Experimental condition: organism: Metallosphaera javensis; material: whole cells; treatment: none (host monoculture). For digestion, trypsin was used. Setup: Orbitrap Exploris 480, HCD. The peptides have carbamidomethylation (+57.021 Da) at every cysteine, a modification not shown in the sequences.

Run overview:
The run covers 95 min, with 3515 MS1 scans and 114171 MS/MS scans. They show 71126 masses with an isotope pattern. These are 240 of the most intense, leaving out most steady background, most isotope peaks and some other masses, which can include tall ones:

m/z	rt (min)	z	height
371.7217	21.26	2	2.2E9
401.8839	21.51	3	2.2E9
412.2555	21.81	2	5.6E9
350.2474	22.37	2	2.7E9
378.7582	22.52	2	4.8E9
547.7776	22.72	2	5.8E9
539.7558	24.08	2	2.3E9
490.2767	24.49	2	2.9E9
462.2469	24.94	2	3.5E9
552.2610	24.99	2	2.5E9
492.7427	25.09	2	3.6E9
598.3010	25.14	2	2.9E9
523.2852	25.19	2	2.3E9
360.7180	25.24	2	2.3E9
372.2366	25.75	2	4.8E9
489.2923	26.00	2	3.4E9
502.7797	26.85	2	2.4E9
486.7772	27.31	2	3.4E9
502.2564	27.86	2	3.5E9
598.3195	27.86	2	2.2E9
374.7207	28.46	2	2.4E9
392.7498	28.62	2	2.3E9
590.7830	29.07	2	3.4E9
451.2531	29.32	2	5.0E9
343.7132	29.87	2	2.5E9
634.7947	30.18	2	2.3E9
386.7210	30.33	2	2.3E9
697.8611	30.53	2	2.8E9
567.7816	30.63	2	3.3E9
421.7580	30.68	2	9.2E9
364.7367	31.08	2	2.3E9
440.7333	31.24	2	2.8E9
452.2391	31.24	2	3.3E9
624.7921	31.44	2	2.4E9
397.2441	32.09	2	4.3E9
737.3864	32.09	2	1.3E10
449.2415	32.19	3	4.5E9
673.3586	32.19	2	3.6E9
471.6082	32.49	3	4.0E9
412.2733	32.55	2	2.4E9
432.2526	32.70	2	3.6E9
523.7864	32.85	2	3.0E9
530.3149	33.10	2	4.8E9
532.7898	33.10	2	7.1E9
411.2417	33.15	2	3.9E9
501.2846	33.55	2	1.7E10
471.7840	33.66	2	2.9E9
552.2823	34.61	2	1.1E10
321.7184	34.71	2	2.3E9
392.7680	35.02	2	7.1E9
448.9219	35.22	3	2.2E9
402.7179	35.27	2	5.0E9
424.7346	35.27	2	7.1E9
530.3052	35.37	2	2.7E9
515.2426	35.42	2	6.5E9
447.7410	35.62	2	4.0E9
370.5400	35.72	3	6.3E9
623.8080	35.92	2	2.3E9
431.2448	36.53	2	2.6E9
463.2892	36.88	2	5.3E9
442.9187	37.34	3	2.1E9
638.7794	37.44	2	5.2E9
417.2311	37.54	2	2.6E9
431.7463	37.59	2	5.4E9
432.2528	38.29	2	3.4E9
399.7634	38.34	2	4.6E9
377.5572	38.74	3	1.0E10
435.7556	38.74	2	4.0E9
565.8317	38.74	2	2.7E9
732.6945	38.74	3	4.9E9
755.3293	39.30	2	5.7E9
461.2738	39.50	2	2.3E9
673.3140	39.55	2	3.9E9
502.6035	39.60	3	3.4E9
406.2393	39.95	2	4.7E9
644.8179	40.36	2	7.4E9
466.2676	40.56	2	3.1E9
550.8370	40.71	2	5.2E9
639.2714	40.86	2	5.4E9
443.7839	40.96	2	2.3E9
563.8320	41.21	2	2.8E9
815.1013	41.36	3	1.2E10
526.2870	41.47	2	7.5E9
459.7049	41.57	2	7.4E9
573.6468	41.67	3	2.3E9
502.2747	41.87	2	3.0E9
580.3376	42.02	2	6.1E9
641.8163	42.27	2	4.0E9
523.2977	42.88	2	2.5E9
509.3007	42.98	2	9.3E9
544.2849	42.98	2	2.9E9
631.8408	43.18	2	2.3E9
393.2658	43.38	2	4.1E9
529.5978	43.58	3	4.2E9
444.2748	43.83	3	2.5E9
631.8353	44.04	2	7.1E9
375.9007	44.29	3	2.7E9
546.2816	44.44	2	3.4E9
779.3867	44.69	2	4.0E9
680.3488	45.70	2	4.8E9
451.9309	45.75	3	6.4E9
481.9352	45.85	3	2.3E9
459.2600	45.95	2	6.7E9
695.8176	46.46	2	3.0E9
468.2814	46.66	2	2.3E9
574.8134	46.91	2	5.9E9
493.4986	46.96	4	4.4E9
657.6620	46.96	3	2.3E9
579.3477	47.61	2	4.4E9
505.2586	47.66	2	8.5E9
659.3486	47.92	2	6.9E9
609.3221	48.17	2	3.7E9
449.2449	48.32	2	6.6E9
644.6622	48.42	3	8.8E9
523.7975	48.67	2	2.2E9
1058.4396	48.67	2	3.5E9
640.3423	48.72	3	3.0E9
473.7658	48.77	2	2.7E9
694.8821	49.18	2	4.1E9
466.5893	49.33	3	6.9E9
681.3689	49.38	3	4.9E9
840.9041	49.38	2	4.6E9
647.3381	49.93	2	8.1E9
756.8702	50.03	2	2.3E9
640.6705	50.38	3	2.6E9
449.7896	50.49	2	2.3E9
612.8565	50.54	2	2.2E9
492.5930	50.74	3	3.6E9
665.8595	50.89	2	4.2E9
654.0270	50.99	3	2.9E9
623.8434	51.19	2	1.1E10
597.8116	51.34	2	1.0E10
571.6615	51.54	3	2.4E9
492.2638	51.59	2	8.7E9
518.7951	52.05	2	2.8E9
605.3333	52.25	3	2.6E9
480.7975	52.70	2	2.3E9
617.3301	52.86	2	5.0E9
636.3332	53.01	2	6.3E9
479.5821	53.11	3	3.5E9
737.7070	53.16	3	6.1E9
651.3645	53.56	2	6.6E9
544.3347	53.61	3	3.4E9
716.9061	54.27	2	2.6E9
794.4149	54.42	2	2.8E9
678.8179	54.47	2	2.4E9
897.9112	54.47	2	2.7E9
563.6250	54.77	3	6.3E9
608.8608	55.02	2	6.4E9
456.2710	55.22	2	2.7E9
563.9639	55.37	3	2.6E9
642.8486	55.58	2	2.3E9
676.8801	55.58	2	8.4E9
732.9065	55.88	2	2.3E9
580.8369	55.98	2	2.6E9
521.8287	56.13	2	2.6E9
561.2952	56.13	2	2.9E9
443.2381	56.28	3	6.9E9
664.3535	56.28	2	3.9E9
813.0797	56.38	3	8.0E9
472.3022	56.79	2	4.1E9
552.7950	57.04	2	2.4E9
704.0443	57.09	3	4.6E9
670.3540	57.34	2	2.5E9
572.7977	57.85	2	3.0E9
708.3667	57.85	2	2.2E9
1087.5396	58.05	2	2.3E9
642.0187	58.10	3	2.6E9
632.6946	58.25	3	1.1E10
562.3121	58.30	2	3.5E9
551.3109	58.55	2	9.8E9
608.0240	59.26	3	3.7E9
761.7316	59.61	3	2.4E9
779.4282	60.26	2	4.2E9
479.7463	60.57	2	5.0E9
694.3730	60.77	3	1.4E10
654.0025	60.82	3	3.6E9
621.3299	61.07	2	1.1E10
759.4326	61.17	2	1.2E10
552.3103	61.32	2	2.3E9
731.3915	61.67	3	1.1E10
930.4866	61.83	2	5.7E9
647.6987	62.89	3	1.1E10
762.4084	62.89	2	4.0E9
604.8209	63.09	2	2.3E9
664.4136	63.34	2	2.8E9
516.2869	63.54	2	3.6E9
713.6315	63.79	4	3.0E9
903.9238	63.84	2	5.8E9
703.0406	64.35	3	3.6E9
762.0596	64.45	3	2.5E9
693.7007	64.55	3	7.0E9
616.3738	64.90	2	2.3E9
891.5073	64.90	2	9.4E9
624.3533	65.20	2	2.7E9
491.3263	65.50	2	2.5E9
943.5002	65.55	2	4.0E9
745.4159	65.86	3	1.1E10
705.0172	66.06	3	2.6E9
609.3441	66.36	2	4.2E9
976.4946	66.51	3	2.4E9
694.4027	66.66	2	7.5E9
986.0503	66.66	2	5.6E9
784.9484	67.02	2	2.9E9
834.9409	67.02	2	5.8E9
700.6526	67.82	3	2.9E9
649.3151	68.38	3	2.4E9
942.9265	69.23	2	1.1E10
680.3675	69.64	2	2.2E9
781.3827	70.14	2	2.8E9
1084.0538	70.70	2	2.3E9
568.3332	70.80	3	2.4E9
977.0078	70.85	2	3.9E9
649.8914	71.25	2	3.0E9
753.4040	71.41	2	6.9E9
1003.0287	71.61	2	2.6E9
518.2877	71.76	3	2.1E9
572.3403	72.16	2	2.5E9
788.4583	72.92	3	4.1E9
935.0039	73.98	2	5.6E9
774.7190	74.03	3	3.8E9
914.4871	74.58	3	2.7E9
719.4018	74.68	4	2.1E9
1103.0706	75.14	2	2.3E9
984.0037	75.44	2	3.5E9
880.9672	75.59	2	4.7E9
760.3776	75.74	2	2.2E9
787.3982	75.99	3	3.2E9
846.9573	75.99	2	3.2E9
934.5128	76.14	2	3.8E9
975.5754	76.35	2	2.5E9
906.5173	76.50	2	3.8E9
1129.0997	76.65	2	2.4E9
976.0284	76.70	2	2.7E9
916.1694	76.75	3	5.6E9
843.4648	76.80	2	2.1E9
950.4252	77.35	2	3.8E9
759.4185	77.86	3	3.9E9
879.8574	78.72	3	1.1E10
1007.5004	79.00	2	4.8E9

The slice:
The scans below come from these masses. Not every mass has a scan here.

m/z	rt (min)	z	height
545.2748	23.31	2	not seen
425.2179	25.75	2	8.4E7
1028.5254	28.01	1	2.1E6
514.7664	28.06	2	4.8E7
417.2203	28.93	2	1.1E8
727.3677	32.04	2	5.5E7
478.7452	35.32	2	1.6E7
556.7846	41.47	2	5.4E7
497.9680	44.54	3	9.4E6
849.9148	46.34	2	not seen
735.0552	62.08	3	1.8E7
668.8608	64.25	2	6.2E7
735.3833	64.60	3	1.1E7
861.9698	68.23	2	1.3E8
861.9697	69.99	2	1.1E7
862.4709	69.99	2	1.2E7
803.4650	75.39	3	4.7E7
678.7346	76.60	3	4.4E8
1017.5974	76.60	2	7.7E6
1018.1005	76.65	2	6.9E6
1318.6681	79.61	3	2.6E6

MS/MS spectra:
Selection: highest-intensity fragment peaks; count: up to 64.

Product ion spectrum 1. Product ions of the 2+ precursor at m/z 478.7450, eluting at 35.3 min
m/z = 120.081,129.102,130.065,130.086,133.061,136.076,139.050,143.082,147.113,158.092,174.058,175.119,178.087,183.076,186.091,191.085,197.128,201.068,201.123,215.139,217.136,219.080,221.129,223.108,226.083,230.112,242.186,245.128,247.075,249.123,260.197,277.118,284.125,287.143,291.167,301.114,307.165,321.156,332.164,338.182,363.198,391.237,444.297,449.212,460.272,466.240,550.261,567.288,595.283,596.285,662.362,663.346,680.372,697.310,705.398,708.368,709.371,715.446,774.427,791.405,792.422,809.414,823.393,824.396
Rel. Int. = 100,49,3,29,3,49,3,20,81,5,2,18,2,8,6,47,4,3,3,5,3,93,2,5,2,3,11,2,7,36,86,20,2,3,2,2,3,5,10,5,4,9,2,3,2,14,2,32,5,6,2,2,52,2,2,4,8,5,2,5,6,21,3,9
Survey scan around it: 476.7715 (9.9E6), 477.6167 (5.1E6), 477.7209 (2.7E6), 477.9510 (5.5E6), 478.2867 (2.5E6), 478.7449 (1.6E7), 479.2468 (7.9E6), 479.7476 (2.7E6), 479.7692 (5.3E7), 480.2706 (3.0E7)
Candidate peptides:
1) FEITQYR 98%
Peaks accounted for: 120.08 = Imm-F; 136.08 = Imm-Y; 158.09 = y1-NH3; 175.12 = y1; 249.12 = a2; 277.12 = b2; 321.16 = y2-NH3; 338.18 = y2; 449.21 = y3-NH3; 466.24 = y3; 550.26 = y4-NH3; 567.29 = y4; 662.36 = y5-H2O; 663.35 = y5-NH3; 680.37 = y5; 791.41 = y6-H2O; 809.41 = y6

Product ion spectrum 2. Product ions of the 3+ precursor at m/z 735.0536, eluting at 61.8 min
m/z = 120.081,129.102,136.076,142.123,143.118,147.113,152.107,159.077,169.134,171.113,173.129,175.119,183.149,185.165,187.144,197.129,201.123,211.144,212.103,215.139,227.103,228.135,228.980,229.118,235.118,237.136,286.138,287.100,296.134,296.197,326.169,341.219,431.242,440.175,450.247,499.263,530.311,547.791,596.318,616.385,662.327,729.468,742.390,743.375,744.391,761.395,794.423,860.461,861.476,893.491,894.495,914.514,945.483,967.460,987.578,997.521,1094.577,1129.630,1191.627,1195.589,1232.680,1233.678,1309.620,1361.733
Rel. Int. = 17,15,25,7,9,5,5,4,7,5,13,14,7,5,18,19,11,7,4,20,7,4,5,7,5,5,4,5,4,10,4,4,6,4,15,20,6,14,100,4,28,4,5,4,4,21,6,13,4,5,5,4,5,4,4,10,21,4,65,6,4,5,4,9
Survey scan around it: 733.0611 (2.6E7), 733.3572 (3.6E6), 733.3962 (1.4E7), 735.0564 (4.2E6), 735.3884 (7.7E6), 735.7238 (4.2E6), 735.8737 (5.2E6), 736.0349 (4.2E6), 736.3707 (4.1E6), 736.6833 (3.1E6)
Candidate peptides:
1) LTVEDNGIGIPPHVVPDAFGR 99%
Peaks accounted for: 120.08 = Imm-F; 143.12 = int(GI-CO); 171.11 = int(GI); 173.13 = int(TV-CO); 175.12 = y1; 183.15 = int(IP-CO); 187.14 = a2; 197.13 = b2-H2O; 201.12 = int(TV); 211.14 = int(IP); 215.14 = b2; 228.14 = int(GIG); 229.12 = int(VE); 235.12 = int(PH); 237.14 = int(HV); 287.10 = int(DNG); 296.20 = b3-H2O; 341.22 = int(GIGI); 431.24 = int(PPHV); 450.25 = y4; 499.26 = y9++; 530.31 = int(PPHVV); 547.79 = y10++; 596.32 = y11++; 662.33 = y6; 761.40 = y7; 860.46 = y8; 945.48 = y18++; 997.52 = y9; 1094.58 = y10; 1191.63 = y11; 1361.73 = y13

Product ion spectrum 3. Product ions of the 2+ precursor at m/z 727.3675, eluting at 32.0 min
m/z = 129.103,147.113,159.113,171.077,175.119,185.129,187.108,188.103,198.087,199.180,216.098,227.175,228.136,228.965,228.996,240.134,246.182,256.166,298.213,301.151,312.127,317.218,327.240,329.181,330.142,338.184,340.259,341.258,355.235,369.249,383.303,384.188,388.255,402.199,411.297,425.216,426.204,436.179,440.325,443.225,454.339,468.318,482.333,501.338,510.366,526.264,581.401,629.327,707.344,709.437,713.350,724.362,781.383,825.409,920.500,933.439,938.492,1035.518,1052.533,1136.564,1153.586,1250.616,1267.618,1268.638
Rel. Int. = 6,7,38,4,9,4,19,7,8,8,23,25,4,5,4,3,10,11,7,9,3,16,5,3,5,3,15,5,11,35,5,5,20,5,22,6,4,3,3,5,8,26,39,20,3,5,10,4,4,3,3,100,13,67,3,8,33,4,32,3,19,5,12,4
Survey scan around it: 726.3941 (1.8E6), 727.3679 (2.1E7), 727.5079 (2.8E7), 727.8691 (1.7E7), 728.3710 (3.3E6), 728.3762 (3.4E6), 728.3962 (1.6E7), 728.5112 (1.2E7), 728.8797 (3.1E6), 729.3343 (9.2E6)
Candidate peptides:
1) SVNTNLTPTTSYR 99%
Peaks accounted for: 159.11 = a2; 175.12 = y1; 187.11 = b2; 188.10 = int(NT-CO); 198.09 = int(NT-H2O); 216.10 = int(NT); 228.14 = int(NL); 301.15 = b3; 329.18 = int(TNL); 330.14 = int(NTN); 338.18 = y2; 384.19 = b4-H2O; 402.20 = b4; 425.22 = y3; 443.23 = int(NTNL); 526.26 = y4; 629.33 = b6; 707.34 = y6-NH3; 713.35 = b7-NH3; 724.36 = y6; 825.41 = y7; 938.49 = y8; 1035.52 = y9-NH3; 1052.53 = y9; 1136.56 = y10-NH3; 1153.59 = y10; 1250.62 = y11-NH3; 1267.62 = y11

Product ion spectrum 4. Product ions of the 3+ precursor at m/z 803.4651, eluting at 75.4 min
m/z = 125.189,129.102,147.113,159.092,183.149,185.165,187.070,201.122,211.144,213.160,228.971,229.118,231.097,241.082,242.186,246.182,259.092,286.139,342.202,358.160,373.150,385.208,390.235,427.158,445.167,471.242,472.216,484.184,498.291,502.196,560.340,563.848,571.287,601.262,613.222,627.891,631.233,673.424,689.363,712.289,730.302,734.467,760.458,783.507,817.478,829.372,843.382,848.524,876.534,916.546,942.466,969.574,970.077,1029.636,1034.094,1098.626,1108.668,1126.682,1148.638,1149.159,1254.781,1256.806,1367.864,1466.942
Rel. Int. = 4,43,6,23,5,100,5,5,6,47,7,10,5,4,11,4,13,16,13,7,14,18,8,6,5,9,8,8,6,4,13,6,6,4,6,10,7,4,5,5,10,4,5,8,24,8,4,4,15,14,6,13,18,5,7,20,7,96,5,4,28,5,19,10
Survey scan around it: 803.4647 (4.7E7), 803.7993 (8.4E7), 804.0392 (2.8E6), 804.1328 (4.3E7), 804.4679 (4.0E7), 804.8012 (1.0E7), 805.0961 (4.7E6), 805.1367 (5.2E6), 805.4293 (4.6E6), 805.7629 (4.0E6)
Candidate peptides:
1) LVEEWGEVVIKPLVGSLGLGSVK 99%
Peaks accounted for: 129.10 = y1-H2O; 147.11 = y1; 159.09 = Imm-W; 183.15 = int(PL-CO); 185.17 = a2; 187.07 = int(GE); 201.12 = int(SL); 211.14 = int(PL); 213.16 = b2; 229.12 = int(VE); 231.10 = int(EE-CO); 241.08 = int(EE-H2O); 242.19 = int(IK); 246.18 = y2; 259.09 = int(EE); 286.14 = int(GEV); 342.20 = b3; 358.16 = int(VEE); 373.15 = int(EWG); 385.21 = int(GEVV); 390.24 = y4; 471.24 = b4; 472.22 = int(WGEV); 502.20 = int(EEWG); 560.34 = y6; 563.85 = y12++; 627.89 = y13++; 673.42 = y7; 760.46 = y8; 783.51 = y16++; 817.48 = y9; 843.38 = b7; 876.53 = y18++; 916.55 = y10; 942.47 = b8; 969.57 = y19++; 970.08 = y19++ 13C; 1029.64 = y11; 1034.09 = y20++; 1098.63 = y21++; 1108.67 = y12-H2O; 1126.68 = y12; 1254.78 = y13; 1367.86 = y14; 1466.94 = y15

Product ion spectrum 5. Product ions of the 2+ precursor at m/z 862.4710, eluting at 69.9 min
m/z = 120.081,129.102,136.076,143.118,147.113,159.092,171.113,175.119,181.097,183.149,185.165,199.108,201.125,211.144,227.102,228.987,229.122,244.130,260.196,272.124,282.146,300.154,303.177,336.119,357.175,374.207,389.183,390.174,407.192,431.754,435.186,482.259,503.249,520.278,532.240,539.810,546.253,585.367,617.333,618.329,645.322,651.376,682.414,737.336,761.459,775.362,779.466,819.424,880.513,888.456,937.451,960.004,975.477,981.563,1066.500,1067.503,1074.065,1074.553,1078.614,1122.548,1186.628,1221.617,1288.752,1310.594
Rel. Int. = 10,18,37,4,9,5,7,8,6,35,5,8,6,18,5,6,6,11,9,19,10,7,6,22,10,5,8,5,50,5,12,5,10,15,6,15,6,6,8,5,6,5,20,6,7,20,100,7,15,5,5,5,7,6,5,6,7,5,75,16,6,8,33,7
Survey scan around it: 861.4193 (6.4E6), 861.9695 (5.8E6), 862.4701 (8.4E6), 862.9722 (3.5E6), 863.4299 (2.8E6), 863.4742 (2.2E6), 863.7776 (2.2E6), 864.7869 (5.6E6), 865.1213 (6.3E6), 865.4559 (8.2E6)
Candidate peptides:
1) YN(+0.98)GVPIPTTPPPLDLK as its M+1 isotope 90%
Peaks accounted for: 129.10 = y1-H2O; 136.08 = Imm-Y; 147.11 = y1; 171.11 = int(PT-CO); 181.10 = int(PT-H2O); 183.15 = int(PI-CO); 199.11 = int(PT); 211.14 = int(PI); 260.20 = y2; 272.12 = int(N(+0.98)GV); 282.15 = int(PTT-H2O); 300.15 = int(PTT); 336.12 = b3; 407.19 = a4; 431.75 = y8-H2O++; 435.19 = b4; 520.28 = int(PPPLD); 532.24 = b5; 539.81 = y10++; 617.33 = a6; 645.32 = b6; 682.41 = y6; 761.46 = y7-H2O; 779.47 = y7; 880.51 = y8; 981.56 = y9; 1078.61 = y10; 1288.75 = y12

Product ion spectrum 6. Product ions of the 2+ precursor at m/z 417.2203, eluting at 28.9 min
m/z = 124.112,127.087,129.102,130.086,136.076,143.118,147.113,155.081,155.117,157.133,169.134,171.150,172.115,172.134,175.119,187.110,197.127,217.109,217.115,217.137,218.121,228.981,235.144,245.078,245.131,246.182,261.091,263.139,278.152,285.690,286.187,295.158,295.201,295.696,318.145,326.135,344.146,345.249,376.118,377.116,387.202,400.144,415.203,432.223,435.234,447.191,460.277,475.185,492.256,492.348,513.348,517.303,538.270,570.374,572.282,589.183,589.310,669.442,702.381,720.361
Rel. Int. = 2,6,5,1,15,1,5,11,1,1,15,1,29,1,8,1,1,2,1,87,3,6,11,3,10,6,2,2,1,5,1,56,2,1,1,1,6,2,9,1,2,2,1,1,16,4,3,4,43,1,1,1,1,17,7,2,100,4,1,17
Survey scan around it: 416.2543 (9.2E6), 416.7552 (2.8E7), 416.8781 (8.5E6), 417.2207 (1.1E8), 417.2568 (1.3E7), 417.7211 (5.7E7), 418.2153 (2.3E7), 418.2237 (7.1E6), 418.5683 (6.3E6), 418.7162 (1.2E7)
Candidate peptides:
1) MLPGPYR 40%
2) MIPGPYR 40%
These differ only by I and L, which have the same mass.
Peaks accounted for under the best match: 127.09 = int(PG-CO); 136.08 = Imm-Y; 155.08 = int(PG); 175.12 = y1; 217.14 = a2; 245.13 = b2; 295.16 = y5++; 318.15 = int(GPY); 435.23 = y3; 492.26 = y4; 572.28 = y5-NH3; 589.31 = y5

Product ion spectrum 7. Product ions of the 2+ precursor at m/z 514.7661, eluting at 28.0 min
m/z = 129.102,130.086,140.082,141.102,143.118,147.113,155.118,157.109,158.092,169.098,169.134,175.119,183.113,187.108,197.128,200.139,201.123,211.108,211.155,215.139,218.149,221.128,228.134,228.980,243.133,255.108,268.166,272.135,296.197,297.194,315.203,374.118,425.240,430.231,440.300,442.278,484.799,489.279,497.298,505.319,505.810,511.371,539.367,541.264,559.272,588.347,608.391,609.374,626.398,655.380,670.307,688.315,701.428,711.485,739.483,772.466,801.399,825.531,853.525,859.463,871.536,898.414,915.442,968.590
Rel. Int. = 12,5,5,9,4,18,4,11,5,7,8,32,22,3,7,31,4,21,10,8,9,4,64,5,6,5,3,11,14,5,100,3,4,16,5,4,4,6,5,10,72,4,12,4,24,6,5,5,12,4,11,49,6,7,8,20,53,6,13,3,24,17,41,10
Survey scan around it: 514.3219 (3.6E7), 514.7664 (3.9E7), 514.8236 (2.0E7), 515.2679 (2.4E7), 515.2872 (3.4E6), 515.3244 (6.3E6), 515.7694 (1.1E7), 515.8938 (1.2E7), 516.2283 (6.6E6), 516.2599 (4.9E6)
Candidate peptides:
1) INIEEDPAK 99%
Peaks accounted for: 129.10 = y1-H2O; 130.09 = y1-NH3; 141.10 = int(PA-CO); 147.11 = y1; 169.10 = int(PA); 200.14 = a2; 201.12 = y2-NH3; 211.11 = b2-NH3; 215.14 = int(IE-CO); 218.15 = y2; 228.13 = b2; 243.13 = int(IE); 297.19 = y3-H2O; 315.20 = y3; 374.12 = int(EED); 430.23 = y4; 541.26 = y5-H2O; 559.27 = y5; 670.31 = y6-H2O; 688.32 = y6; 801.40 = y7; 898.41 = y8-NH3; 915.44 = y8

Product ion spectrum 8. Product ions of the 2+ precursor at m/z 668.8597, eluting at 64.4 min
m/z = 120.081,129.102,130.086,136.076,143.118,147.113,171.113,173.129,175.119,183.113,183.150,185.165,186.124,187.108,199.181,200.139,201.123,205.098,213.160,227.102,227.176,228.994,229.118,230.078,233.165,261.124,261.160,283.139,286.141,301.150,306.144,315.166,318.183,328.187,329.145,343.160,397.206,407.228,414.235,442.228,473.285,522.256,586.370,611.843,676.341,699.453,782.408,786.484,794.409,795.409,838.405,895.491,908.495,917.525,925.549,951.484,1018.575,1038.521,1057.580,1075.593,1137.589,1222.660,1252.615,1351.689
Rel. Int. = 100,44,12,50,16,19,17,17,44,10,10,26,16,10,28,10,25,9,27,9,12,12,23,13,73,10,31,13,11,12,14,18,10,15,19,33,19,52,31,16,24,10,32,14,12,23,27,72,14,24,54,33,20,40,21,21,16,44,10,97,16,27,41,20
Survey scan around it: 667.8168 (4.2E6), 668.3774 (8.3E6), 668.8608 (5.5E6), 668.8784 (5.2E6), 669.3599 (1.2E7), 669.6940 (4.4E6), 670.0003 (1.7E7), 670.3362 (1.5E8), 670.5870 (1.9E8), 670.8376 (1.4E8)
Candidate peptides:
1) LDNVILFDPYK 99%
Peaks accounted for: 120.08 = Imm-F; 129.10 = y1-H2O; 130.09 = y1-NH3; 136.08 = Imm-Y; 147.11 = y1; 201.12 = a2; 229.12 = b2; 315.17 = a3; 329.15 = int(DNV); 343.16 = b3; 407.23 = y3; 414.24 = a4; 442.23 = b4; 522.26 = y4; 782.41 = y6; 895.49 = y7

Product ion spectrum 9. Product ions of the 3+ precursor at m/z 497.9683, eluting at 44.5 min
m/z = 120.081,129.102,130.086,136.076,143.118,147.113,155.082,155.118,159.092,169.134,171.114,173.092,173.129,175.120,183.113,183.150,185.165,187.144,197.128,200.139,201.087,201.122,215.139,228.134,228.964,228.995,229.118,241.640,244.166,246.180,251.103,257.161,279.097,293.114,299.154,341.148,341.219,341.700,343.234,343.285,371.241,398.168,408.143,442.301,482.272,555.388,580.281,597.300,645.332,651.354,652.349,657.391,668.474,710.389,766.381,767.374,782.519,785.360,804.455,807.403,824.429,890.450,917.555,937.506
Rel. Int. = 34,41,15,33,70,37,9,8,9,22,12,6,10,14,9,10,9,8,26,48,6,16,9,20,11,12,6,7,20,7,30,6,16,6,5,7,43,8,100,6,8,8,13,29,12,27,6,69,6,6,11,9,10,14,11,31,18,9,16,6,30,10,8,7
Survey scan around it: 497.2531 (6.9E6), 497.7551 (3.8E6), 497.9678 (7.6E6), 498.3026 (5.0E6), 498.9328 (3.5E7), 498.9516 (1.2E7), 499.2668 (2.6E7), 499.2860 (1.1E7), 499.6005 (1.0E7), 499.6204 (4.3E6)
Candidate peptides: unknown

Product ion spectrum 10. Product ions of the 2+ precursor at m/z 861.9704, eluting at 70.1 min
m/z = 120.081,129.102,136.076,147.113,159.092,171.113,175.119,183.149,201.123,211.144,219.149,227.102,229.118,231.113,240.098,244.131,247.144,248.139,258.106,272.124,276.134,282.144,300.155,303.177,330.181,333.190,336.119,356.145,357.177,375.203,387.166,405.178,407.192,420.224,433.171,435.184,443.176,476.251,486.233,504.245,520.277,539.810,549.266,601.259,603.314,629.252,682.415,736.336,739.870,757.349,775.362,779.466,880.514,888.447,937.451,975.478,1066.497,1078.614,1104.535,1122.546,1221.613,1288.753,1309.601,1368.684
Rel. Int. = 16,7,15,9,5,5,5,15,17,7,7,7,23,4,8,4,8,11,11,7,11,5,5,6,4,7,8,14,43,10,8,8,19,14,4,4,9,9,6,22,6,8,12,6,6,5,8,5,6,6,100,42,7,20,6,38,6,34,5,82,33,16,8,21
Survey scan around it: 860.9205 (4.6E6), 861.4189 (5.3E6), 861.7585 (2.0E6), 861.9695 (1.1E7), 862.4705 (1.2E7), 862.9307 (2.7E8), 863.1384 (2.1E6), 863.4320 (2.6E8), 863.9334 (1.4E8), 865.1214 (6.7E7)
Candidate peptides:
1) YN(+0.98)GVPIPTTPPPLDLK 90%
Peaks accounted for: 129.10 = y1-H2O; 136.08 = Imm-Y; 147.11 = y1; 336.12 = b3; 407.19 = a4; 435.18 = b4; 539.81 = y10++; 682.42 = y6; 779.47 = y7; 880.51 = y8; 1078.61 = y10; 1288.75 = y12

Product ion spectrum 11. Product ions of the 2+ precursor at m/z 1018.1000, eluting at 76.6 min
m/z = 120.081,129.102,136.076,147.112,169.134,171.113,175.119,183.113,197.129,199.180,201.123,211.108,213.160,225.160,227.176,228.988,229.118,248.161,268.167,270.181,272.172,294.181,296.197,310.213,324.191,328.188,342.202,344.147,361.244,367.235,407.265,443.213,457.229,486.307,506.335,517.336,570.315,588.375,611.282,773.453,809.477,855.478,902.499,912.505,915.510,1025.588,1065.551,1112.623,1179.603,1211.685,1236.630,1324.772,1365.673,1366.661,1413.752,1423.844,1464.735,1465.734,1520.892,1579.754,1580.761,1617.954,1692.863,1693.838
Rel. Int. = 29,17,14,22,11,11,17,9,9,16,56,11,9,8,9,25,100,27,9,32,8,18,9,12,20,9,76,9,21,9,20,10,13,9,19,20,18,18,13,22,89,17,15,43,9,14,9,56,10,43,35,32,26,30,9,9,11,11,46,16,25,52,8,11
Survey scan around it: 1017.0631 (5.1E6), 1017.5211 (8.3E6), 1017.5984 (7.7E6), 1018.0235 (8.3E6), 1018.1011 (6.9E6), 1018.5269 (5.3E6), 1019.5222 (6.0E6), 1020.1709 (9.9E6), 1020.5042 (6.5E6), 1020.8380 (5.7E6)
Candidate peptides:
1) LGVFPPVLVSIGPYLLGHR as its M+1 isotope 99%
Peaks accounted for: 120.08 = Imm-F; 136.08 = Imm-Y; 171.11 = b2; 175.12 = y1; 268.17 = int(IGP); 270.18 = b3; 294.18 = int(PPV); 310.21 = int(PVL); 407.27 = int(PPVL); 506.34 = int(PPVLV); 809.48 = y15++; 855.48 = y7; 912.51 = y8; 1025.59 = y9; 1112.62 = y10; 1211.69 = y11; 1324.77 = y12; 1423.84 = y13; 1520.89 = y14; 1617.95 = y15

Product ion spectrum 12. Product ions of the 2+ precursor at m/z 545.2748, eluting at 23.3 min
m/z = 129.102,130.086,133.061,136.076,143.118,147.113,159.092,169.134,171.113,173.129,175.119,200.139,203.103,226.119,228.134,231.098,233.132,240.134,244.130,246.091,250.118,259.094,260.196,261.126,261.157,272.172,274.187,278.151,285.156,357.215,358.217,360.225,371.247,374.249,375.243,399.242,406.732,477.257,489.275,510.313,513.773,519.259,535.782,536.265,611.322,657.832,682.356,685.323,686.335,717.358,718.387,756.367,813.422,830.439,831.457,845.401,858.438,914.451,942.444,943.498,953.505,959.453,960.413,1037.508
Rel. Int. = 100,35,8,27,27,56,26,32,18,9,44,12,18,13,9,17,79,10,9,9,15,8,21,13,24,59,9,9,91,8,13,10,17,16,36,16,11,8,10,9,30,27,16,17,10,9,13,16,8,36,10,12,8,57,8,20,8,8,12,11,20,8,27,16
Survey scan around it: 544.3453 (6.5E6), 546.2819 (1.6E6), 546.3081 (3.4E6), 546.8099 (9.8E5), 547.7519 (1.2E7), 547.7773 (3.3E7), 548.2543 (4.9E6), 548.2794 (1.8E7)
Candidate peptides:
1) AQDLGVTEEK 60%
Peaks accounted for: 129.10 = y1-H2O; 130.09 = y1-NH3; 147.11 = y1; 536.27 = parent-H2O++

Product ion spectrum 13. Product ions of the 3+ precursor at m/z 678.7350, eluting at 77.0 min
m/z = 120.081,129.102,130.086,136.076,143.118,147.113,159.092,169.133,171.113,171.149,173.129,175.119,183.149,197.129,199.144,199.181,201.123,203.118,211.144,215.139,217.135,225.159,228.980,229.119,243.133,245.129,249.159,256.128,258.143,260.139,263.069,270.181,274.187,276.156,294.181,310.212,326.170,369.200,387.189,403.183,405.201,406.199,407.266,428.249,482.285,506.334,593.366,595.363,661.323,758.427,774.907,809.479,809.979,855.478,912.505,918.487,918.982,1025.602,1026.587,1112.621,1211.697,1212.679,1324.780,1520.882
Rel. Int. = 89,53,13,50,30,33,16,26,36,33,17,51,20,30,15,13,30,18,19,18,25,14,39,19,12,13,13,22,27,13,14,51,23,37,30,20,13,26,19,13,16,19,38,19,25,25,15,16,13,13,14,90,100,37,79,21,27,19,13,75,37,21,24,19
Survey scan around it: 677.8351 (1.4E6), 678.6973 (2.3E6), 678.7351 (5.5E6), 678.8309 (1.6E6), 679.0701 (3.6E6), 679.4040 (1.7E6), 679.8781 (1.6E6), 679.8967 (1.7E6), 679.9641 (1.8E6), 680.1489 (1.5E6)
Candidate peptides:
1) LGVFPPVLVSIGPYLLGHR 99%
Peaks accounted for: 120.08 = Imm-F; 136.08 = Imm-Y; 143.12 = a2; 169.13 = int(PV-CO); 171.11 = b2; 173.13 = int(SI-CO); 175.12 = y1; 197.13 = int(PV); 201.12 = int(SI); 217.14 = int(FP-CO); 245.13 = int(FP); 258.14 = int(SIG); 270.18 = b3; 294.18 = int(PPV); 310.21 = int(PVL); 369.20 = y3; 407.27 = int(PPVL); 428.25 = y7++; 482.29 = y4; 506.33 = int(PPVLV); 593.37 = int(PPVLVS); 595.36 = y5; 758.43 = y6; 809.48 = y15++; 809.98 = y15++ 13C; 855.48 = y7; 912.51 = y8; 1025.60 = y9; 1112.62 = y10; 1211.70 = y11; 1324.78 = y12; 1520.88 = y14

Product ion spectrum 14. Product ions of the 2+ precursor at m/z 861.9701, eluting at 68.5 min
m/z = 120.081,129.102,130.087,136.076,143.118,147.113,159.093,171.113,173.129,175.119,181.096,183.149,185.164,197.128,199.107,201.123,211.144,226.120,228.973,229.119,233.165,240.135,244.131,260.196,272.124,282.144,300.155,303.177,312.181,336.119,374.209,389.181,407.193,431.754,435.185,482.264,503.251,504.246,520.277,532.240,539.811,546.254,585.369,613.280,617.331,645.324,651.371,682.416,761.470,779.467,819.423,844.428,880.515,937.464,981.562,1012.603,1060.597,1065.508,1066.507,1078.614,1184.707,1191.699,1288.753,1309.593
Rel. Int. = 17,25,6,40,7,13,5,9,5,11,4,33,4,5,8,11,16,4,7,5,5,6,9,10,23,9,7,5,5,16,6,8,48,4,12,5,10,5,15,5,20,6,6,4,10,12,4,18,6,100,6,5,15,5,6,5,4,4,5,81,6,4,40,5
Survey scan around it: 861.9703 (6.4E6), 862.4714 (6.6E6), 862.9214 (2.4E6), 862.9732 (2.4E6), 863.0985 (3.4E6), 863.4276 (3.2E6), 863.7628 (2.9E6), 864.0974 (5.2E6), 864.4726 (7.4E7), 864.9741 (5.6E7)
Same precursor as scan 10, but 2 min earlier. Recurring here: scan 10's b4, y1, y6, y7, y8, y10, y10++ and y12.
Candidate peptides:
1) YN(+0.98)GVPIPTTPPPLDLK 98%
Peaks accounted for: 129.10 = y1-H2O; 130.09 = y1-NH3; 136.08 = Imm-Y; 147.11 = y1; 171.11 = int(PT-CO); 181.10 = int(PT-H2O); 183.15 = int(PI-CO); 197.13 = int(VP); 199.11 = int(PT); 201.12 = int(LD-CO); 211.14 = int(PI); 229.12 = int(LD); 260.20 = y2; 272.12 = int(N(+0.98)GV); 282.14 = int(PTT-H2O); 300.16 = int(PTT); 336.12 = b3; 407.19 = a4; 431.75 = y8-H2O++; 435.19 = b4; 504.25 = a5; 520.28 = int(PPPLD); 532.24 = b5; 539.81 = y10++; 617.33 = a6; 645.32 = b6; 682.42 = y6; 779.47 = y7; 880.52 = y8; 981.56 = y9; 1060.60 = y10-H2O; 1078.61 = y10; 1191.70 = y11; 1288.75 = y12

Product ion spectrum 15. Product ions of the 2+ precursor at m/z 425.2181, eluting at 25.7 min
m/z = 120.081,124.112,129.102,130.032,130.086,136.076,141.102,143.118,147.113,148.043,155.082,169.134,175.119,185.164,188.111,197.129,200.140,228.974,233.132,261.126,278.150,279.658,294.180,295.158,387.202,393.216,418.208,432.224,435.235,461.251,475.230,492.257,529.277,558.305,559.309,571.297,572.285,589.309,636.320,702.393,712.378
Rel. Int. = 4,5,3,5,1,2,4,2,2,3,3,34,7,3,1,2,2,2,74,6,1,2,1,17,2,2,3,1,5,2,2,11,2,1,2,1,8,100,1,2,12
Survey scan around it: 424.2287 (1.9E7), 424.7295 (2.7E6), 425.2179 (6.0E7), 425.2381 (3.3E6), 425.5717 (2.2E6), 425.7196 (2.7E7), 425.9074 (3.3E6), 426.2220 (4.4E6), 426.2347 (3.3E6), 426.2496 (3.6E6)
Candidate peptides:
1) M(+15.99)LPGPYR 45%
2) M(+15.99)IPGPYR 45%
These differ only by I and L, which have the same mass.
Peaks accounted for under the best match: 136.08 = Imm-Y; 155.08 = int(PG); 175.12 = y1; 197.13 = b2-CH4SO; 233.13 = a2; 261.13 = b2; 294.18 = b3-CH4SO; 295.16 = y5++; 393.22 = parent-CH4SO++; 418.21 = y3-NH3; 435.24 = y3; 475.23 = y4-NH3; 492.26 = y4; 572.29 = y5-NH3; 589.31 = y5; 702.39 = y6

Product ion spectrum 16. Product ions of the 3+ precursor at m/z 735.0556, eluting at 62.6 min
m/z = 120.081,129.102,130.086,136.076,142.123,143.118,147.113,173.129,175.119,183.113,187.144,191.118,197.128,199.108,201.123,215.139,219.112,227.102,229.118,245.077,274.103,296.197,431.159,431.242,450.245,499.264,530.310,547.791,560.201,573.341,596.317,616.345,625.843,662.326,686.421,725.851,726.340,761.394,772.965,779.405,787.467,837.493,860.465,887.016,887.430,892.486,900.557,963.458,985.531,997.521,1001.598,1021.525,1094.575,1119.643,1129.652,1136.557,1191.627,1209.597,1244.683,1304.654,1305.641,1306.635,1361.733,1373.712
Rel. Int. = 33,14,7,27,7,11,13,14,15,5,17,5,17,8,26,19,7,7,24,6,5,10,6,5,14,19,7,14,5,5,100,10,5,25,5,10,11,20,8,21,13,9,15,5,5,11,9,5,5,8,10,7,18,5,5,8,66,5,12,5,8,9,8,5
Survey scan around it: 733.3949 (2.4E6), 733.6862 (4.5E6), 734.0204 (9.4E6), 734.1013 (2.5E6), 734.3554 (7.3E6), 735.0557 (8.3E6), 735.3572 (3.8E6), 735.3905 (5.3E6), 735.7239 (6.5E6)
Same precursor as scan 2. Shared peaks include that scan's y8, y9, y9++, y10, y10++, y11, y11++ and y13.
Candidate peptides:
1) LTVEDNGIGIPPHVVPDAFGR 99%
Peaks accounted for: 120.08 = Imm-F; 173.13 = int(TV-CO); 175.12 = y1; 183.11 = int(TV-H2O); 187.14 = a2; 191.12 = int(AF-CO); 197.13 = b2-H2O; 201.12 = int(TV); 215.14 = b2; 219.11 = int(AF); 229.12 = int(VE); 245.08 = int(ED); 296.20 = b3-H2O; 431.24 = int(PPHV); 450.25 = y4; 499.26 = y9++; 530.31 = int(PPHVV); 547.79 = y10++; 596.32 = y11++; 662.33 = y6; 761.39 = y7; 860.47 = y8; 997.52 = y9; 1094.58 = y10; 1191.63 = y11; 1361.73 = y13
Probable second peptide in the scan: QGFDELYAELQR [z=2] - 616.35 = y5; 779.41 = y6; 892.49 = y7; 1021.53 = y8; 1136.56 = y9

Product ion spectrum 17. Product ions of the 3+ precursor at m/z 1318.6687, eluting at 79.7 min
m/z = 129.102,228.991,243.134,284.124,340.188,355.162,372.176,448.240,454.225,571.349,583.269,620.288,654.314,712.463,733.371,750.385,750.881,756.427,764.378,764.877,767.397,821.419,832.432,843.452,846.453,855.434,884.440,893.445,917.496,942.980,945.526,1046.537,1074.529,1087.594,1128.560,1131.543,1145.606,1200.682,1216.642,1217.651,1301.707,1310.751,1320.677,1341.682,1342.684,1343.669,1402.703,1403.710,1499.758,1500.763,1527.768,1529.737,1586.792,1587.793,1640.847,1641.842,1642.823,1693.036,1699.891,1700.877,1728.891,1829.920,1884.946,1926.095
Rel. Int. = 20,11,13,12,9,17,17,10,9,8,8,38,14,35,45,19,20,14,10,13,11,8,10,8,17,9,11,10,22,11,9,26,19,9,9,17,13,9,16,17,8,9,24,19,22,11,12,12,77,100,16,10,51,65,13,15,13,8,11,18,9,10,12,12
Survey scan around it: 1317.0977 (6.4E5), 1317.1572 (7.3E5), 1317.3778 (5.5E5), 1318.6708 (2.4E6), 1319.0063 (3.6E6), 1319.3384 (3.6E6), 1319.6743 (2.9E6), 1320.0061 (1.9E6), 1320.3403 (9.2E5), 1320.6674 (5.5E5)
Candidate peptides:
1) KLDLTGQSCAGPLGELSGVLEEISPGEAVEAILGDEATK 99%
Peaks accounted for: 129.10 = y1-H2O; 243.13 = int(EL); 284.12 = int(PGE); 340.19 = b3-NH3; 355.16 = int(PGEA); 372.18 = int(LEE); 448.24 = y4; 571.35 = b5; 583.27 = int(PGEAVE); 620.29 = y6; 733.37 = y7; 750.39 = y15++; 750.88 = y15++ 13C; 756.43 = b7; 764.38 = b15++; 764.88 = b15++ 13C; 843.45 = b8; 846.45 = y8; 855.43 = b17-H2O++; 884.44 = b18-NH3++; 917.50 = y9; 1046.54 = y10; 1074.53 = b10; 1131.54 = b11; 1145.61 = y11; 1216.64 = y12; 1217.65 = y12 13C; 1341.68 = b13; 1342.68 = b13 13C; 1402.70 = y14; 1403.71 = y28-NH3++; 1499.76 = y15; 1500.76 = y15 13C; 1586.79 = y16; 1587.79 = y16 13C; 1640.85 = b16; 1641.84 = b16 13C; 1699.89 = y17

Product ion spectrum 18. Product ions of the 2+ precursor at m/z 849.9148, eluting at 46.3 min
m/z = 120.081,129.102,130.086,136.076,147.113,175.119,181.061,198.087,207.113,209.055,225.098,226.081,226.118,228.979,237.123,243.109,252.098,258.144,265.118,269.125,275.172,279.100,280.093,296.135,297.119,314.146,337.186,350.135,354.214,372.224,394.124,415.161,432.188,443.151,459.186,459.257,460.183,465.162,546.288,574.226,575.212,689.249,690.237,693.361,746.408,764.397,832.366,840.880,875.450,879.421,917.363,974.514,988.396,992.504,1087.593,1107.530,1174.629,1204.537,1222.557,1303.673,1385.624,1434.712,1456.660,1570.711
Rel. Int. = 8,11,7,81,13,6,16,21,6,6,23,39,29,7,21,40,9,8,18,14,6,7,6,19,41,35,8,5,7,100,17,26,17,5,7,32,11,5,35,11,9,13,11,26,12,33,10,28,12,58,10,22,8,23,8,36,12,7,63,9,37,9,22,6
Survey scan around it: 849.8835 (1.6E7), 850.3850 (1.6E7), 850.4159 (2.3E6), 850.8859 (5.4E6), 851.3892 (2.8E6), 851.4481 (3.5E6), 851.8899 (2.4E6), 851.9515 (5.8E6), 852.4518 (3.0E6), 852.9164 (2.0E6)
Candidate peptides: not identified
Several fragments fit a peptide of similar m/z: QNAYDDIDAFSSPQK [z=2] - 147.11 = y1; 243.11 = b2; 275.17 = y2; 314.15 = b3; 372.22 = y3; 459.26 = y4; 546.29 = y5; 693.36 = y6; 764.40 = y7; 879.42 = y8; 992.50 = y9; 1107.53 = y10; 1222.56 = y11; 1385.62 = y12; 1456.66 = y13; 1570.71 = y14

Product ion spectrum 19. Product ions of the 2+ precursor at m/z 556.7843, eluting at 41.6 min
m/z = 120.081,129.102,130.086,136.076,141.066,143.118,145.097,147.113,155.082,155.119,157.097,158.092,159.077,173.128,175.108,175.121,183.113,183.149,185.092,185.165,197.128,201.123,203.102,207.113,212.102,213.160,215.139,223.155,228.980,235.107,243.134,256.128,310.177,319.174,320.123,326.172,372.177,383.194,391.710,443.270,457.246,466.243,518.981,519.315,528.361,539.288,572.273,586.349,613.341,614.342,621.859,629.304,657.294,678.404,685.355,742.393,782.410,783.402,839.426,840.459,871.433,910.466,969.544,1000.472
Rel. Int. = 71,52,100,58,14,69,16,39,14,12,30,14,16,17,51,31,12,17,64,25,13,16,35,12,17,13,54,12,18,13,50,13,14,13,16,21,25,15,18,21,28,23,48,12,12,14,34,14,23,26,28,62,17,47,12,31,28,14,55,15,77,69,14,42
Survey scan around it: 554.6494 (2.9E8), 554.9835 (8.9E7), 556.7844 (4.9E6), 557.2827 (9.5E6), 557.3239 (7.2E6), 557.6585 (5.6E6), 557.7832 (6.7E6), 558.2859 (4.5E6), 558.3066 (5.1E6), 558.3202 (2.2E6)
Candidate peptides:
1) TTAGPIDFYK 99%
Peaks accounted for: 120.08 = Imm-F; 129.10 = y1-H2O; 130.09 = y1-NH3; 136.08 = Imm-Y; 147.11 = y1; 175.11 = a2; 185.09 = b2-H2O; 203.10 = b2; 256.13 = b3-H2O; 310.18 = y2; 326.17 = int(PID); 383.19 = y6-NH3++; 391.71 = y6++; 457.25 = y3; 572.27 = y4; 685.36 = y5; 782.41 = y6; 839.43 = y7; 910.47 = y8

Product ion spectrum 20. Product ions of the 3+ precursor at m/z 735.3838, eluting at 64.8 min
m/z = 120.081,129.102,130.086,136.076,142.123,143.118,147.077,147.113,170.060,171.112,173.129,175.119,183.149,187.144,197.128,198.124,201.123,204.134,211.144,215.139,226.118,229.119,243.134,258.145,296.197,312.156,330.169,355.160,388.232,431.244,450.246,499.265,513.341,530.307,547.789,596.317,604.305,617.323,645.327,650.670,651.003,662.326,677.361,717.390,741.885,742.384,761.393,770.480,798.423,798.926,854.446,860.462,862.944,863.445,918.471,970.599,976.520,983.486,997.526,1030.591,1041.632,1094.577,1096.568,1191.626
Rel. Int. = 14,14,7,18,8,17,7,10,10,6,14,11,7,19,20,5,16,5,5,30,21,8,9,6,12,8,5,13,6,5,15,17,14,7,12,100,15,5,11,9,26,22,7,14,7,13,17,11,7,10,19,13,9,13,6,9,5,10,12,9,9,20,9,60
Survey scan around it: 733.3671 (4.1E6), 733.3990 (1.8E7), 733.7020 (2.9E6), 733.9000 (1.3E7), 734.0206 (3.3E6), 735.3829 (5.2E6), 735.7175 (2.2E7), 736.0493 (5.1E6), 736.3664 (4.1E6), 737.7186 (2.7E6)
Relative to scan 16, the neutral mass is about 0.98 Da heavier. The peaks in common include that scan's y7, y8, y9, y9++, y10, y10++, y11 and y11++.
Candidate peptides:
1) LTVEDN(+0.98)GIGIPPHVVPDAFGR 80%
Peaks accounted for: 120.08 = Imm-F; 143.12 = int(GI-CO); 171.11 = int(GI); 173.13 = int(TV-CO); 175.12 = y1; 183.15 = int(IP-CO); 187.14 = a2; 197.13 = b2-H2O; 201.12 = int(TV); 211.14 = int(IP); 215.14 = b2; 229.12 = int(VE); 296.20 = b3-H2O; 312.16 = int(VPD); 330.17 = int(TVE); 450.25 = y4; 499.27 = y9++; 530.31 = int(PPHVV); 547.79 = y10++; 596.32 = y11++; 662.33 = y6; 761.39 = y7; 860.46 = y8; 997.53 = y9; 1094.58 = y10; 1191.63 = y11

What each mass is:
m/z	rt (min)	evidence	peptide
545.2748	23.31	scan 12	AQDLGVTEEK (uncertain)
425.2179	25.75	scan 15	M(+15.99)LPGPYR (I or L uncertain)
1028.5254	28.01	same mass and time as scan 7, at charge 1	INIEEDPAK
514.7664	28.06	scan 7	INIEEDPAK
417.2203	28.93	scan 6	MLPGPYR (only a guess)
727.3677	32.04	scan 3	SVNTNLTPTTSYR
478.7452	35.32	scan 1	FEITQYR
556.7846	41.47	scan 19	TTAGPIDFYK
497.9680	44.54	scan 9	unknown
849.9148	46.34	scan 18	unknown
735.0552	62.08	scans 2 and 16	LTVEDNGIGIPPHVVPDAFGR
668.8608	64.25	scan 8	LDNVILFDPYK
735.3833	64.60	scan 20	LTVEDN(+0.98)GIGIPPHVVPDAFGR (uncertain)
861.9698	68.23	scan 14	YN(+0.98)GVPIPTTPPPLDLK
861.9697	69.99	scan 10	YN(+0.98)GVPIPTTPPPLDLK
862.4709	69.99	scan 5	YN(+0.98)GVPIPTTPPPLDLK as its M+1 isotope
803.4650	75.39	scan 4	LVEEWGEVVIKPLVGSLGLGSVK
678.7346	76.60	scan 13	LGVFPPVLVSIGPYLLGHR
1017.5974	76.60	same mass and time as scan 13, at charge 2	LGVFPPVLVSIGPYLLGHR
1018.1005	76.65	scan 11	LGVFPPVLVSIGPYLLGHR as its M+1 isotope
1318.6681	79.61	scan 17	KLDLTGQSCAGPLGELSGVLEEISPGEAVEAILGDEATK